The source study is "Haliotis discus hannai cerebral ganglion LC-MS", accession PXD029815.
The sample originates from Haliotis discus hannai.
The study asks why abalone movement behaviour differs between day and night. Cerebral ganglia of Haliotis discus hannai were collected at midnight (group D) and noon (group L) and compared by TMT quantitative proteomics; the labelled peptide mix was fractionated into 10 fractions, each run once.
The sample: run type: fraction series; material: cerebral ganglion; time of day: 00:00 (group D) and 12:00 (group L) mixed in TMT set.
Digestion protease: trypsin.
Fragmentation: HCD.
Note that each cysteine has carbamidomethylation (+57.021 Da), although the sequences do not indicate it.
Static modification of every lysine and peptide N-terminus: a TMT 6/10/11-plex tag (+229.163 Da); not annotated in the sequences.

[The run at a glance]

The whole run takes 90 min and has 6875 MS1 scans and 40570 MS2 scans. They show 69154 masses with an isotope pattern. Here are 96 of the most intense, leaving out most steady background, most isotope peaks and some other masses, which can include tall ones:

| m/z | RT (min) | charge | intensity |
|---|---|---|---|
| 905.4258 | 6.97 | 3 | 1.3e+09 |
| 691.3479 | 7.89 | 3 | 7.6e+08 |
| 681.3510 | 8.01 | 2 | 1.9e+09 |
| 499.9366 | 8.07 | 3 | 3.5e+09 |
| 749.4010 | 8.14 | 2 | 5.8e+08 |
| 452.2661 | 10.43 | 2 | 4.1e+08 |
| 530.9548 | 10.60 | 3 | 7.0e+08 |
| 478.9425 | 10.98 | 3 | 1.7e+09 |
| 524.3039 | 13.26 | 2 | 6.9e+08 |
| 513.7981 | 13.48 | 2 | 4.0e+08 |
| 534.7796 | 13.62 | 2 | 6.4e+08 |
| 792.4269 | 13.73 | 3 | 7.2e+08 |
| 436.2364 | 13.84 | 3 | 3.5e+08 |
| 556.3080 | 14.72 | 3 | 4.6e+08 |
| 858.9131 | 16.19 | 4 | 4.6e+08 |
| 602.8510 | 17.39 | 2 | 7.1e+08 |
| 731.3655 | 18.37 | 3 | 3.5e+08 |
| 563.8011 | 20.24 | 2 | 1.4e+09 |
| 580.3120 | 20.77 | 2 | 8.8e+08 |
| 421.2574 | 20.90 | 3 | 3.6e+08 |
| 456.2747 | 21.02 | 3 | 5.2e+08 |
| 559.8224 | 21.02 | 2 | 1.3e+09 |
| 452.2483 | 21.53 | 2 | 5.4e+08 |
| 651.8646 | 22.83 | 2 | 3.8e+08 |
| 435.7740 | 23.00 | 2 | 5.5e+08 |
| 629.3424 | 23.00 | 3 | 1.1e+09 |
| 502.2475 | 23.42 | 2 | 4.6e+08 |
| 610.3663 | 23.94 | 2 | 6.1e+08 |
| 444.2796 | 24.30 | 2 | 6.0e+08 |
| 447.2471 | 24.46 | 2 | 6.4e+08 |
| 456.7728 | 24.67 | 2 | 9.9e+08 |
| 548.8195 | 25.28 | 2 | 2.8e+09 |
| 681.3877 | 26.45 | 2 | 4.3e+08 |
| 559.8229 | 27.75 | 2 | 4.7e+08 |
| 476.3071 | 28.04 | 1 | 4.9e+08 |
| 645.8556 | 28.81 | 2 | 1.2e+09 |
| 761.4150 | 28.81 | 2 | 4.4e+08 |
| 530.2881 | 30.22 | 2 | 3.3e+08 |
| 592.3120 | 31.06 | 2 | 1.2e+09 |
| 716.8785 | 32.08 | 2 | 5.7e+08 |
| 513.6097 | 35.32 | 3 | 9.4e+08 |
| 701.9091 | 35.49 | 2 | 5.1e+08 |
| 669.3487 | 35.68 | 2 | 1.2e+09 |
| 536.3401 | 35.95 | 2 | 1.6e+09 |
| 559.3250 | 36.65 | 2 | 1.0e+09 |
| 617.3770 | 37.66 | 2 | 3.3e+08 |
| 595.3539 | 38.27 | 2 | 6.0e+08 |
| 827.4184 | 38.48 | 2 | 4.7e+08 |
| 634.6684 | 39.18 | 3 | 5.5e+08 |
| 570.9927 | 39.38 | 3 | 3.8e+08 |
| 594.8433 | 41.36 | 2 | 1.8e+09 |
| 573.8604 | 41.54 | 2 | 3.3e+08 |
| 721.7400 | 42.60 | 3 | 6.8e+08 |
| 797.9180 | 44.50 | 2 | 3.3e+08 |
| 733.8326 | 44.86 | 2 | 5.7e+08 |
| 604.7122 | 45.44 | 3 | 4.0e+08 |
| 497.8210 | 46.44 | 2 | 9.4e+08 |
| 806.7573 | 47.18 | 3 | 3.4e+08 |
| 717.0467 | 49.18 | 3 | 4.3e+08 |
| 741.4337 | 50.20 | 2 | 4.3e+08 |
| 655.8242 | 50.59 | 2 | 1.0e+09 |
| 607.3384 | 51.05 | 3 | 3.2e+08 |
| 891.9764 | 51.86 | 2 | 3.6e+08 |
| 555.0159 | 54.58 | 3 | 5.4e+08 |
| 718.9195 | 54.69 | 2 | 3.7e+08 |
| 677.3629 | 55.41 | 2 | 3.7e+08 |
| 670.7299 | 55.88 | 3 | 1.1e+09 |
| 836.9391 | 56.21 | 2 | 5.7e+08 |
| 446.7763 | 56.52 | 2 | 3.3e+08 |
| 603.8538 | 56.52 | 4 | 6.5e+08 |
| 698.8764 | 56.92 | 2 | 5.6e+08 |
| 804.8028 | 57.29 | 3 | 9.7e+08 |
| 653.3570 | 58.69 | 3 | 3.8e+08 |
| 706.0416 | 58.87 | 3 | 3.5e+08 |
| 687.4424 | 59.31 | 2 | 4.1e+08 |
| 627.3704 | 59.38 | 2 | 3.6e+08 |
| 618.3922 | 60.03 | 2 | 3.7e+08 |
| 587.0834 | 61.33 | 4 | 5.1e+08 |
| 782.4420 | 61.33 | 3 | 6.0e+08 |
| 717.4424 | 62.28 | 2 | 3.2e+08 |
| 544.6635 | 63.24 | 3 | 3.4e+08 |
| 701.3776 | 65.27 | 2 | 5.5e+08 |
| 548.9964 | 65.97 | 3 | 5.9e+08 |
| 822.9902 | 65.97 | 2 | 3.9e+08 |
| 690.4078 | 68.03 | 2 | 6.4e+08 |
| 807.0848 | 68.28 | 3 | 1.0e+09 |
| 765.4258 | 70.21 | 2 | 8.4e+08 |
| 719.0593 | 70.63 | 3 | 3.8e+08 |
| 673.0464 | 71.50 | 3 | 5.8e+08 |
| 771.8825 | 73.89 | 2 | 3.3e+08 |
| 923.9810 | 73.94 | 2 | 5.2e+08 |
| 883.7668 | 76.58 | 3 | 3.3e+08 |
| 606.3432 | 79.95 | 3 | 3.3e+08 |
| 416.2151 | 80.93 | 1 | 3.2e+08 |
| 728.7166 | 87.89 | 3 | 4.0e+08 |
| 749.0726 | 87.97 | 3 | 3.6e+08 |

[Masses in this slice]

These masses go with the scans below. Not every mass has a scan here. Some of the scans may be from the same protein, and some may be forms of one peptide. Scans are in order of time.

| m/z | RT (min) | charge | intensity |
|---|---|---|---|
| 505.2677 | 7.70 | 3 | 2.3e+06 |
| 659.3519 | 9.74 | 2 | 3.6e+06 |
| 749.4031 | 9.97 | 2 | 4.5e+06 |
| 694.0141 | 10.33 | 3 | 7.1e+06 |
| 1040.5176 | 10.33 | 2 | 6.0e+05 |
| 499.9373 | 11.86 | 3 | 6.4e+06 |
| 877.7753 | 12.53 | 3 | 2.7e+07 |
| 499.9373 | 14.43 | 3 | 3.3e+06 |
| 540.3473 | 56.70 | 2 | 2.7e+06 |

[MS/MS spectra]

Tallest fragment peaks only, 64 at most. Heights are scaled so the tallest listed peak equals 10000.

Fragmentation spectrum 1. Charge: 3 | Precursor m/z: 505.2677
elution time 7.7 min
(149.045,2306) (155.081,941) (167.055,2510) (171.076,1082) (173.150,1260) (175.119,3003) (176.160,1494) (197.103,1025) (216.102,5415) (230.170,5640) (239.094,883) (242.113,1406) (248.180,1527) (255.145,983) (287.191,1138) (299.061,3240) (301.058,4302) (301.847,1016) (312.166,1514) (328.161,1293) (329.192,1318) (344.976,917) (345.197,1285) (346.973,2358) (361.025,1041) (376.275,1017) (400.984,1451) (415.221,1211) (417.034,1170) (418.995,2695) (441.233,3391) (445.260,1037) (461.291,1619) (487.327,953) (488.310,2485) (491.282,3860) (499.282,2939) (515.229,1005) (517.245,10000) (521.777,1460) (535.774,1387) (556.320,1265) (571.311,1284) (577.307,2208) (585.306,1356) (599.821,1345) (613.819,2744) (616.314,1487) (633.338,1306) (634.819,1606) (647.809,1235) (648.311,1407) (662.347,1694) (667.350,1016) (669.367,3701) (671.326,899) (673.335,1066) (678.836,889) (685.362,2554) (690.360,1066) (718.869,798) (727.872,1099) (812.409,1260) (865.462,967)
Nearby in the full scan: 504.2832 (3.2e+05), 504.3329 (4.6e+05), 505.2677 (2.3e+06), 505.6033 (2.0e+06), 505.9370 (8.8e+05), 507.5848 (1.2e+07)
Identified fragments:
517.245 → b3
230.170 → whole tag
441.233 → y9-NH3++
175.119 → y1
499.282 → y10++
613.819 → b11++
685.362 → y7
616.314 → b4
242.113 → int(P[Oxidation]GA)
535.774 → b9++
585.306 → b10++
328.161 → y3-NH3
345.197 → b1
812.409 → b6-NH3
415.221 → b6++
673.335 → b5
Top candidate: DGDVGRP[Oxidation]GAVGP[Oxidation]R, probability 0.70; or another sequence or form, probability 0.30
From: Type I collagen (A0A3G1ZIU1, Haliotis discus), if the peptide is right

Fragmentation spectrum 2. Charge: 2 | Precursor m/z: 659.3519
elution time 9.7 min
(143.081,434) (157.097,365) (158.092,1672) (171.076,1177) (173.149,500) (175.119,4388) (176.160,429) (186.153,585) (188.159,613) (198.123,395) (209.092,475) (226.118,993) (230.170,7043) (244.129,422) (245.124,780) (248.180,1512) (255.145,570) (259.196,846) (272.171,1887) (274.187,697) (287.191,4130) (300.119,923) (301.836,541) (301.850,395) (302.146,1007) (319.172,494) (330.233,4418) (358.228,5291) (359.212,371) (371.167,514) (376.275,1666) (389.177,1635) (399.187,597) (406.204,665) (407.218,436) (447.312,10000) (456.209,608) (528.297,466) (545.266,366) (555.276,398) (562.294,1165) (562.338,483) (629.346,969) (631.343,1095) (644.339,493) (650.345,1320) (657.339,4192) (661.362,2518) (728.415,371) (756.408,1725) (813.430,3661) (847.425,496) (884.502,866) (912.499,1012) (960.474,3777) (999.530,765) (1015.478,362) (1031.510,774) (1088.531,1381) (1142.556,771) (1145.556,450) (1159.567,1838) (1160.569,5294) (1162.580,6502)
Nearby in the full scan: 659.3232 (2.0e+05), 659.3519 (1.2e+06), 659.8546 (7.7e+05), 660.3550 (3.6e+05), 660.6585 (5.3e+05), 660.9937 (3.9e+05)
Identified fragments:
230.170 → whole tag
358.228 → b2
330.233 → a2
175.119 → y1
657.339 → b5
287.191 → b1
960.474 → y10
813.430 → b7
661.362 → y7
756.408 → b6
158.092 → y1-NH3
389.177 → y4-NH3
650.345 → prec-H2O++
171.076 → int(P[Oxidation]G)
562.294 → y6
912.499 → b8
302.146 → y3-NH3
226.118 → int(GVS-H2O)
629.346 → a5
300.119 → int(P[Oxidation]GE)
884.502 → a8
259.196 → a1
245.124 → y2-NH3
1031.510 → y11
999.530 → b9
406.204 → y4
456.209 → int(P[Oxidation]GEVG)
399.187 → int(P[Oxidation]GEV)
847.425 → y9
319.172 → y3
644.339 → y7-NH3
528.297 → b4
143.081 → int(P[Oxidation]G-CO)
244.129 → int(GVS)
555.276 → int(P[Oxidation]GEVGV)
728.415 → a6
545.266 → y6-NH3
157.097 → int(VG)
Top candidate: GAP[Oxidation]GEVGVSGSR, probability 0.90
From: Type I collagen (A0A3G1ZIU1, Haliotis discus)

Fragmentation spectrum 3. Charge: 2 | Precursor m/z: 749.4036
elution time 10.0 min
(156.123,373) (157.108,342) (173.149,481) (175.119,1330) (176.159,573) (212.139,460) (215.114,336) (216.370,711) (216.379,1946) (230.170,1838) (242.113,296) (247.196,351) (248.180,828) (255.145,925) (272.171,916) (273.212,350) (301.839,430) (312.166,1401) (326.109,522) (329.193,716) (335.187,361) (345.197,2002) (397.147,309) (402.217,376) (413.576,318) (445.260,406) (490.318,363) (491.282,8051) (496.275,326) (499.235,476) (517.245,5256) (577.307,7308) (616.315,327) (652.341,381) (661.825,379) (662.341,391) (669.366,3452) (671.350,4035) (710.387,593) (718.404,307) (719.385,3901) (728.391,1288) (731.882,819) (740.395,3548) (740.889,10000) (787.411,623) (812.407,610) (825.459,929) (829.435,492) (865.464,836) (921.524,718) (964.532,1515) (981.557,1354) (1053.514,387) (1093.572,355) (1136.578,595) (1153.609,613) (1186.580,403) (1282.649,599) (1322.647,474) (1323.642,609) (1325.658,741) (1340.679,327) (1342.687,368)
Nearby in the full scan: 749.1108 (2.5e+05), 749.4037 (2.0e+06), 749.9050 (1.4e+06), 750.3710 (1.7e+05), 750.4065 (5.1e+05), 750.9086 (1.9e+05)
Identified fragments:
740.889 → prec-NH3++
491.282 → y10++
577.307 → y12++
517.245 → b3
740.395 → prec-H2O++
669.366 → y7
345.197 → b1
230.170 → whole tag
964.532 → y10-NH3
312.166 → y3-NH3
981.557 → y10
175.119 → y1
255.145 → y2-NH3
272.171 → y2
865.464 → y9-NH3
329.193 → y3
1153.609 → y12
812.407 → b6-NH3
1136.578 → y12-NH3
829.435 → b6
499.235 → b3-H2O
662.341 → b12++
1053.514 → b9-NH3
652.341 → y7-NH3
402.217 → b2
335.187 → y7++
157.108 → y1-H2O
616.315 → b4
242.113 → int(P[Oxidation]GA)
Top candidate: DGDVGRP[Oxidation]GAVGPR, probability 0.70; or another sequence or form, probability 0.30
From: Type I collagen (A0A3G1ZIU1, Haliotis discus), if the peptide is right

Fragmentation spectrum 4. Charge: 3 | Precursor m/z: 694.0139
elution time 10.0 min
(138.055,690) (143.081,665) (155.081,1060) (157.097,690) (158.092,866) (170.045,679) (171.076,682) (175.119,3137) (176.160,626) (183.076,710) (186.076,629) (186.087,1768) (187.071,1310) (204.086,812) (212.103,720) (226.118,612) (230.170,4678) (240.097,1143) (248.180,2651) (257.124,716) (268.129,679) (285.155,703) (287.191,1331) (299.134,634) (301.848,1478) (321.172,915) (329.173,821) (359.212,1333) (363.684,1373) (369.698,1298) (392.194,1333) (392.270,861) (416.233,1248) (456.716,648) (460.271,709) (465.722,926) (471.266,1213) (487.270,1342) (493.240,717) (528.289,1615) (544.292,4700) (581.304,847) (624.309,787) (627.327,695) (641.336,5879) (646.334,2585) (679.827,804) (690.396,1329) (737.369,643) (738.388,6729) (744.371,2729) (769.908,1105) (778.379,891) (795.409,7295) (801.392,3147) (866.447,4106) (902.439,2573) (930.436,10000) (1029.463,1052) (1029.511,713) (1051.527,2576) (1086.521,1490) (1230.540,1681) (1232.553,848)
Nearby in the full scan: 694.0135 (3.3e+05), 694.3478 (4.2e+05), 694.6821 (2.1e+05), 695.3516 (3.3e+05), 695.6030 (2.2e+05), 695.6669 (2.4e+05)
Identified fragments:
930.436 → b8
795.409 → y9
738.388 → y8
641.336 → y7
544.292 → b4
230.170 → whole tag
866.447 → y10
801.392 → b7
175.119 → y1
744.371 → b6
1051.527 → y12
902.439 → a8
186.087 → int(GQ)
528.289 → y6
1086.521 → b10
487.270 → b3
287.191 → b1
187.071 → int(GE)
369.698 → y8++
471.266 → y5
155.081 → int(GP)
321.172 → y7++
778.379 → y9-NH3
158.092 → y1-NH3
624.309 → y7-NH3
493.240 → int(PP[Oxidation]GPAG)
257.124 → int(GQA)
1029.511 → b9
285.155 → int(VGQ)
157.097 → int(VG)
171.076 → int(GP[Oxidation])
268.129 → int(GPP[Oxidation])
143.081 → int(GP[Oxidation]-CO)
226.118 → int(AGP)
Top candidate: GP[Oxidation]SGP[Oxidation]SGEVGQAGPP[Oxidation]GPAGAR, probability 0.75; or another sequence or form, probability 0.25
From: Type I collagen (A0A3G1ZIU1, Haliotis discus), if the peptide is right

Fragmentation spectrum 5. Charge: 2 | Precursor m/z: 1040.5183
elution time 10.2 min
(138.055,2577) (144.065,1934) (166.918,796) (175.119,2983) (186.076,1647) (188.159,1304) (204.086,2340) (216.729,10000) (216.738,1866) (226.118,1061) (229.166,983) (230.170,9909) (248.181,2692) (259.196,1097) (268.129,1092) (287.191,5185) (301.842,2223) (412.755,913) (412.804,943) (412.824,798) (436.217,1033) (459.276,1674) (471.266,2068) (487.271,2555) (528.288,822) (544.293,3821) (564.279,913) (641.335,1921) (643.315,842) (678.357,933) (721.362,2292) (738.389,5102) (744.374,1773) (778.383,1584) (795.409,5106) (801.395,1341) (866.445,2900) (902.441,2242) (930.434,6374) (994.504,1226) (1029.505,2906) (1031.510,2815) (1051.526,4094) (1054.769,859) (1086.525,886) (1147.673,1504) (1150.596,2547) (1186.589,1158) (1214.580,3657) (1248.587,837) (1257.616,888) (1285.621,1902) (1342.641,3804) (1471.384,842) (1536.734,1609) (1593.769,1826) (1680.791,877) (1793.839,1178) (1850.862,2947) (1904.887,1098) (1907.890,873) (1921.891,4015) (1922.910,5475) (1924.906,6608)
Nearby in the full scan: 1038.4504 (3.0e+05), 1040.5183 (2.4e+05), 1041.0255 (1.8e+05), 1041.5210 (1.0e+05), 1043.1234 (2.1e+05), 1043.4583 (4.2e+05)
Identified fragments: -
Top candidate: not identified

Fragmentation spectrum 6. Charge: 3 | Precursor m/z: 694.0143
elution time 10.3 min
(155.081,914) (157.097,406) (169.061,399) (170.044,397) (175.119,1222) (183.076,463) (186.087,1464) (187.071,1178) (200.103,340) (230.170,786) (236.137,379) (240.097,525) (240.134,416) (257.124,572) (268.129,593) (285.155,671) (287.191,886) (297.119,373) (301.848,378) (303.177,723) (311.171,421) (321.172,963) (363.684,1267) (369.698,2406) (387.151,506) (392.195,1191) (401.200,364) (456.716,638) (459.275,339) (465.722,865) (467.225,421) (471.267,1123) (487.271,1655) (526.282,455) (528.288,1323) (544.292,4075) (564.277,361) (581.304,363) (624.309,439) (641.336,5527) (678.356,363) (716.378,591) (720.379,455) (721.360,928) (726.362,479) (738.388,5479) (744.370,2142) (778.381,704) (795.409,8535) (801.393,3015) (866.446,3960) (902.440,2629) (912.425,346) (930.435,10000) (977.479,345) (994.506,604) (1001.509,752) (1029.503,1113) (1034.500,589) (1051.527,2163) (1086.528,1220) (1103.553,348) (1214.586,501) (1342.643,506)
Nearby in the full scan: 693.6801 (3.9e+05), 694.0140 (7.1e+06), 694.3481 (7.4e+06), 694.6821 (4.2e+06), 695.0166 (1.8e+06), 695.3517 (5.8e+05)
Identified fragments:
930.435 → b8
795.409 → y9
641.336 → y7
738.388 → y8
544.292 → b4
866.446 → y10
801.393 → b7
902.440 → a8
369.698 → y8++
1051.527 → y12
744.370 → b6
487.271 → b3
186.087 → int(GQ)
528.288 → y6
175.119 → y1
1086.528 → b10
187.071 → int(GE)
471.267 → y5
1029.503 → b9
321.172 → y7++
721.360 → y8-NH3
155.081 → int(GP)
287.191 → b1
230.170 → whole tag
1001.509 → a9
303.177 → y3
778.381 → y9-NH3
285.155 → int(VGQ)
994.506 → y11
268.129 → int(GPP[Oxidation])
716.378 → a6
1034.500 → y12-NH3
257.124 → int(GQA)
1342.643 → b13
387.151 → int(P[Oxidation]SGE)
1214.586 → b11
726.362 → b6-H2O
526.282 → b4-H2O
624.309 → y7-NH3
467.225 → int(P[Oxidation]GPAGA)
157.097 → int(VG)
169.061 → int(GE-H2O)
236.137 → y5++
912.425 → b8-H2O
977.479 → y11-NH3
200.103 → int(QA)
459.275 → a3
Top candidate: GP[Oxidation]SGP[Oxidation]SGEVGQAGPP[Oxidation]GPAGAR, probability 0.75; or another sequence or form, probability 0.25
From: Type I collagen (A0A3G1ZIU1, Haliotis discus), if the peptide is right

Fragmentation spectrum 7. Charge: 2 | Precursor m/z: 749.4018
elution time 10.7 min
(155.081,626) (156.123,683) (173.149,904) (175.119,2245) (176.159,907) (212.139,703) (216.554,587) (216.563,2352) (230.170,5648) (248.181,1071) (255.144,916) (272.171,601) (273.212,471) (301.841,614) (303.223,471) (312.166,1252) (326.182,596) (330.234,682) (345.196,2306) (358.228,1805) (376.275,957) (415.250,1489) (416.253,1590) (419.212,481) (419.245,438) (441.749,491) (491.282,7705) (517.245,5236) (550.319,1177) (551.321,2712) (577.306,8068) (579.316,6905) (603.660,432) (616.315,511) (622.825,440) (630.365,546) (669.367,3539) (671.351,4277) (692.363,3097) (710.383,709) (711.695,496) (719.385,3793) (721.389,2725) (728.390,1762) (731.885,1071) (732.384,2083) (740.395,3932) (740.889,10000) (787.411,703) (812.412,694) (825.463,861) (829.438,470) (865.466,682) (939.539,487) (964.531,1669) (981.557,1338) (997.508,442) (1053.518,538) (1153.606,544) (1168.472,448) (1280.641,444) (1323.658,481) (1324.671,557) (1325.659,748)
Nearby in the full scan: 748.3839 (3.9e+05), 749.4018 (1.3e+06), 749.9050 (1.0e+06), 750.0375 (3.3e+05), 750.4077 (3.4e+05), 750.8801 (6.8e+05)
Identified fragments:
740.889 → prec-NH3++
577.306 → y12++
491.282 → y10++
230.170 → whole tag
517.245 → b3
740.395 → prec-H2O++
669.367 → y7
345.196 → b1
175.119 → y1
964.531 → y10-NH3
981.557 → y10
312.166 → y3-NH3
255.144 → y2-NH3
825.463 → y8
812.412 → b6-NH3
865.466 → y9-NH3
155.081 → int(GP)
272.171 → y2
1153.606 → y12
1053.518 → b9-NH3
616.315 → b4
441.749 → y9++
829.438 → b6
Top candidate: DGDVGRP[Oxidation]GAVGPR, probability 0.70; or another sequence or form, probability 0.30
From: Type I collagen (A0A3G1ZIU1, Haliotis discus), if the peptide is right

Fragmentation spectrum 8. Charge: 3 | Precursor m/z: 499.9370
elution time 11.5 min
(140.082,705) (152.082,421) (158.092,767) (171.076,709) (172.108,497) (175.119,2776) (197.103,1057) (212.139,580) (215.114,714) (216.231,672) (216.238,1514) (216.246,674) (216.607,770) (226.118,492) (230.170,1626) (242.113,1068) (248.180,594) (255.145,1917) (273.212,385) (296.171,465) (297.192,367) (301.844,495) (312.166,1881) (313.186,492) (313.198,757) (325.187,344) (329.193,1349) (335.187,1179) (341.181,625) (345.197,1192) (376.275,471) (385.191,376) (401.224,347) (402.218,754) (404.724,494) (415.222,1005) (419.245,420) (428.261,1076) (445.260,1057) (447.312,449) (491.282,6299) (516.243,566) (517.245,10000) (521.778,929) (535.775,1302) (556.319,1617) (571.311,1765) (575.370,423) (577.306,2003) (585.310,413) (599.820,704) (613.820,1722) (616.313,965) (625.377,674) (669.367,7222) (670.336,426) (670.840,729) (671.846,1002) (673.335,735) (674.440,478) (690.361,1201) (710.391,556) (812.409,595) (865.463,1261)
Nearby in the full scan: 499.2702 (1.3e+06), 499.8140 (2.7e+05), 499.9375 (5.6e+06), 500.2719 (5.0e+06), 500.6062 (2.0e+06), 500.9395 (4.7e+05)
Identified fragments:
517.245 → b3
669.367 → y7
491.282 → y10++
175.119 → y1
577.306 → y12++
255.145 → y2-NH3
312.166 → y3-NH3
613.820 → b11++
230.170 → whole tag
556.319 → y6
329.193 → y3
535.775 → b9++
865.463 → y9-NH3
345.197 → b1
335.187 → y7++
428.261 → y4
242.113 → int(P[Oxidation]GA)
415.222 → b6++
616.313 → b4
158.092 → y1-NH3
313.198 → int(VGR)
402.218 → b2
673.335 → b5
171.076 → int(P[Oxidation]G)
341.181 → int(P[Oxidation]GAV)
812.409 → b6-NH3
404.724 → y8-NH3++
585.310 → b10++
325.187 → int(AVGP)
Top candidate: DGDVGRP[Oxidation]GAVGPR, probability 0.90
From: Type I collagen (A0A3G1ZIU1, Haliotis discus)

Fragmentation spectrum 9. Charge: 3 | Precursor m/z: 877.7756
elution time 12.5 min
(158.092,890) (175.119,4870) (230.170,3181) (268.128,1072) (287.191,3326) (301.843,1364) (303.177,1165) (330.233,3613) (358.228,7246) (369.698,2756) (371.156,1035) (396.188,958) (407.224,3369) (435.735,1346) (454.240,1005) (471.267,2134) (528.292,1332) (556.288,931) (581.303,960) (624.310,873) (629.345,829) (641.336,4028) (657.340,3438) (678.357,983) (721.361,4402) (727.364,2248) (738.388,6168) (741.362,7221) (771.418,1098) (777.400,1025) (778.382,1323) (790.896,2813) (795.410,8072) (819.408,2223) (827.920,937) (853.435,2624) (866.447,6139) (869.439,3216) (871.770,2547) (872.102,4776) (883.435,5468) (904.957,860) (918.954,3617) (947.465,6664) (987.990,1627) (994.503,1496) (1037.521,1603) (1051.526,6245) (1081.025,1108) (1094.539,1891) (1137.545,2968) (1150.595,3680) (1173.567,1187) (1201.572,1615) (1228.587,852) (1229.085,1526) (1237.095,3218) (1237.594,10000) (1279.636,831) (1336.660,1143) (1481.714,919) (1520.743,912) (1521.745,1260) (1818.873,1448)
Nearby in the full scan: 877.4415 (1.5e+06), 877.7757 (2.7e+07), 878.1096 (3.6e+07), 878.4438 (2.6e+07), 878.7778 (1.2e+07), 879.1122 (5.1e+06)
Identified fragments:
795.410 → y9
358.228 → b2
741.362 → b14++
947.465 → b19++
1051.526 → y12
738.388 → y8
866.447 → y10
883.435 → b17++
175.119 → y1
872.102 → prec-NH3+++
721.361 → y8-NH3
641.336 → y7
1150.595 → y13
918.954 → b18++
330.233 → a2
657.340 → b5
407.224 → b6++
287.191 → b1
230.170 → whole tag
1137.545 → y25++
790.896 → b15++
369.698 → y8++
853.435 → b7-NH3
871.770 → prec-H2O+++
819.408 → b16++
471.267 → y5
1094.539 → b10-NH3
987.990 → y22++
1037.521 → b9-NH3
994.503 → y11
1818.873 → y21
435.735 → b7++
528.292 → b4
778.382 → y9-NH3
1521.745 → y17 isotope
303.177 → y3
1336.660 → y15
1081.025 → b22++
268.128 → int(GPP[Oxidation])
371.156 → int(AP[Oxidation]GE)
454.240 → y5-NH3
396.188 → int(P[Oxidation]GPAG)
556.288 → b10++
1481.714 → b14
1520.743 → y17
158.092 → y1-NH3
624.310 → y7-NH3
1279.636 → y14
629.345 → a5
Top candidate: GAP[Oxidation]GERGPSGPSGEVGQAGPP[Oxidation]GPAGAR, probability 0.70; or another sequence or form, probability 0.30
From: Type I collagen (A0A3G1ZIU1, Haliotis discus), if the peptide is right

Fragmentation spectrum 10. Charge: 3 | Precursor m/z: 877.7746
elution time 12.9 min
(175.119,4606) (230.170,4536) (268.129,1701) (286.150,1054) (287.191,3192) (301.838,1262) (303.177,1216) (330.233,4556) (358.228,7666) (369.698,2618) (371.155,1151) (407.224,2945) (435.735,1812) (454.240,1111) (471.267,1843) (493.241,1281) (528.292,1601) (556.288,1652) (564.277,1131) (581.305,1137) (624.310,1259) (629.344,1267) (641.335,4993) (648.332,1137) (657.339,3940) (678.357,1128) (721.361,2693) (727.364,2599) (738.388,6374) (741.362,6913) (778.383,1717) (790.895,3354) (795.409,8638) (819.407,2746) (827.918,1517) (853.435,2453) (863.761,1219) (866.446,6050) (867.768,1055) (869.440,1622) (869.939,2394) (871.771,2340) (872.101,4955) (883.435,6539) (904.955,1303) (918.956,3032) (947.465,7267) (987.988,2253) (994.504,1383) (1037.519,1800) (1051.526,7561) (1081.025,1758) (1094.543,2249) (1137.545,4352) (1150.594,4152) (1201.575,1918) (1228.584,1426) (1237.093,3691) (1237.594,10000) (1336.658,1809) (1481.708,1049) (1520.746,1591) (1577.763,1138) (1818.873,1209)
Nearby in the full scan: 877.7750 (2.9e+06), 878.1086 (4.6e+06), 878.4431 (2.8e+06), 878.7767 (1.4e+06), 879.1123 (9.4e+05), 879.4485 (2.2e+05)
Identified fragments:
795.409 → y9
358.228 → b2
1051.526 → y12
947.465 → b19++
741.362 → b14++
883.435 → b17++
738.388 → y8
866.446 → y10
641.335 → y7
872.101 → prec-NH3+++
175.119 → y1
330.233 → a2
230.170 → whole tag
1137.545 → y25++
1150.594 → y13
657.339 → b5
790.895 → b15++
287.191 → b1
918.956 → b18++
407.224 → b6++
819.407 → b16++
721.361 → y8-NH3
369.698 → y8++
853.435 → b7-NH3
871.771 → prec-H2O+++
987.988 → y22++
1094.543 → b10-NH3
471.267 → y5
435.735 → b7++
1336.658 → y15
1037.519 → b9-NH3
1081.025 → b22++
778.383 → y9-NH3
268.129 → int(GPP[Oxidation])
556.288 → b10++
528.292 → b4
1520.746 → y17
994.504 → y11
493.241 → int(PP[Oxidation]GPAG)
629.344 → a5
624.310 → y7-NH3
303.177 → y3
1818.873 → y21
371.155 → int(AP[Oxidation]GE)
1577.763 → y18
648.332 → b12++
454.240 → y5-NH3
286.150 → y3-NH3
1481.708 → b14
Top candidate: GAP[Oxidation]GERGPSGPSGEVGQAGPP[Oxidation]GPAGAR, probability 0.65; or another sequence or form, probability 0.35
From: Type I collagen (A0A3G1ZIU1, Haliotis discus), if the peptide is right

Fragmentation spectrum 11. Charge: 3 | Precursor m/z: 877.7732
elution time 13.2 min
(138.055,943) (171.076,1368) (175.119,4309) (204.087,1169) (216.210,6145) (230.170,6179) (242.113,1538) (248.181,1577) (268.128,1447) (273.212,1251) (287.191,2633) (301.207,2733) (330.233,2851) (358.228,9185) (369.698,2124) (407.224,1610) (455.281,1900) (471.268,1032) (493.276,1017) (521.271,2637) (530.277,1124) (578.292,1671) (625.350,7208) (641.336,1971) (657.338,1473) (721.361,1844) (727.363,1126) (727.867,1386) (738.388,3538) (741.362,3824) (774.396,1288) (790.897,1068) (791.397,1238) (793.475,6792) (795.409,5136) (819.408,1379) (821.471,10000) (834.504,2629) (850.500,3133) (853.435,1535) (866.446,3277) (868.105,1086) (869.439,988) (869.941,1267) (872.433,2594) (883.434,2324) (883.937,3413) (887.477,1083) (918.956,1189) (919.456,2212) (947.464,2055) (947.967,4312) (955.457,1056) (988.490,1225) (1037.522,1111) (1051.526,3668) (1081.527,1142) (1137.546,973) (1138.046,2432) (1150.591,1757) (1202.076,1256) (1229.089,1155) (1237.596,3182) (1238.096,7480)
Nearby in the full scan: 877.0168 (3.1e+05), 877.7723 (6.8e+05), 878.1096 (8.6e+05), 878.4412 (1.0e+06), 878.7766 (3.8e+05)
Identified fragments:
358.228 → b2
230.170 → whole tag
795.409 → y9
947.967 → b19++ isotope
175.119 → y1
741.362 → b14++
1051.526 → y12
738.388 → y8
883.937 → b17++ isotope
866.446 → y10
330.233 → a2
287.191 → b1
1138.046 → y25++ isotope
883.434 → b17++
919.456 → b18++ isotope
369.698 → y8++
947.464 → b19++
641.336 → y7
721.361 → y8-NH3
1150.591 → y13
407.224 → b6++
242.113 → int(AP[Oxidation]G)
853.435 → b7-NH3
657.338 → b5
268.128 → int(GPP[Oxidation])
819.408 → b16++
791.397 → b15++ isotope
918.956 → b18++
1229.089 → b26++
1037.522 → b9-NH3
790.897 → b15++
1137.546 → y25++
Top candidate: GAP[Oxidation]GERGPSGPSGEVGQAGPP[Oxidation]GPAGAR, probability 0.70; or another sequence or form, probability 0.30
From: Type I collagen (A0A3G1ZIU1, Haliotis discus), if the peptide is right

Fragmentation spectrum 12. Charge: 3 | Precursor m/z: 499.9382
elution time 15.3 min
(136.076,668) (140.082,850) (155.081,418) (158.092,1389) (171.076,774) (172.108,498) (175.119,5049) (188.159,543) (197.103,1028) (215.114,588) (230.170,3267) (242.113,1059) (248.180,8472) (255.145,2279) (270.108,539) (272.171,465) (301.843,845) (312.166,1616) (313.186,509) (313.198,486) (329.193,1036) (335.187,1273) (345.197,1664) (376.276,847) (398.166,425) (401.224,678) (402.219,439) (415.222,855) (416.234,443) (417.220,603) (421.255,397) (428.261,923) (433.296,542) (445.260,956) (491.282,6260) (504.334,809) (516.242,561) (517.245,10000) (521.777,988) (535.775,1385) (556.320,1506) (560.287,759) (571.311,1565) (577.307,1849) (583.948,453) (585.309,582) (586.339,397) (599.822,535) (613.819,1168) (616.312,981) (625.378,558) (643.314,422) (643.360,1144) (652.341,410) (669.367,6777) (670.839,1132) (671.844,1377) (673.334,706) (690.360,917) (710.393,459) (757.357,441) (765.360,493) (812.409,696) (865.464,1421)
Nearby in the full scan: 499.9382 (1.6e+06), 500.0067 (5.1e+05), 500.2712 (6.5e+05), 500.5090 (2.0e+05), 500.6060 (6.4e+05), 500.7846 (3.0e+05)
The same precursor as scan 8, but 4 min later. The peaks in common include scan 8's y1, y3, y4, y6, y7, y7++, y10++ and y12++.
Identified fragments:
517.245 → b3
669.367 → y7
491.282 → y10++
175.119 → y1
230.170 → whole tag
255.145 → y2-NH3
577.307 → y12++
345.197 → b1
312.166 → y3-NH3
556.320 → y6
865.464 → y9-NH3
158.092 → y1-NH3
535.775 → b9++
335.187 → y7++
613.819 → b11++
242.113 → int(P[Oxidation]GA)
329.193 → y3
616.312 → b4
428.261 → y4
415.222 → b6++
171.076 → int(P[Oxidation]G)
673.334 → b5
812.409 → b6-NH3
585.309 → b10++
313.198 → int(VGR)
272.171 → y2
402.219 → b2
155.081 → int(GP)
652.341 → y7-NH3
Top candidate: DGDVGRP[Oxidation]GAVGPR, probability 0.90
From: Type I collagen (A0A3G1ZIU1, Haliotis discus)

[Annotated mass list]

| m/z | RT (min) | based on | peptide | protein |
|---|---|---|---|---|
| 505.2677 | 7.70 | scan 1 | DGDVGRP[Oxidation]GAVGP[Oxidation]R (uncertain) | Type I collagen (A0A3G1ZIU1), if the peptide is right |
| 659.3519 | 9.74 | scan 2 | GAP[Oxidation]GEVGVSGSR | Type I collagen (A0A3G1ZIU1) |
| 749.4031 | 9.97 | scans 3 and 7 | DGDVGRP[Oxidation]GAVGPR (uncertain) | Type I collagen (A0A3G1ZIU1), if the peptide is right |
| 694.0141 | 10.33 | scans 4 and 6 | GP[Oxidation]SGP[Oxidation]SGEVGQAGPP[Oxidation]GPAGAR (uncertain) | Type I collagen (A0A3G1ZIU1), if the peptide is right |
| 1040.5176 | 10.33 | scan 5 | unknown | - |
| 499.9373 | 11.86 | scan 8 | DGDVGRP[Oxidation]GAVGPR | Type I collagen (A0A3G1ZIU1) |
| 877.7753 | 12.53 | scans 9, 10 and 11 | GAP[Oxidation]GERGPSGPSGEVGQAGPP[Oxidation]GPAGAR (uncertain) | Type I collagen (A0A3G1ZIU1), if the peptide is right |
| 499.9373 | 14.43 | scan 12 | DGDVGRP[Oxidation]GAVGPR | Type I collagen (A0A3G1ZIU1) |
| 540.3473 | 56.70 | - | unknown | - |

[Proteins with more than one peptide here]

- Scans 2, 8 and 12: 2 peptides of Type I collagen (A0A3G1ZIU1, Haliotis discus). These scans cover residues 531-543 and 616-627 of its 1378 residues. Scans 1, 3, 4, 6, 7, 9, 10 and 11 may belong here too.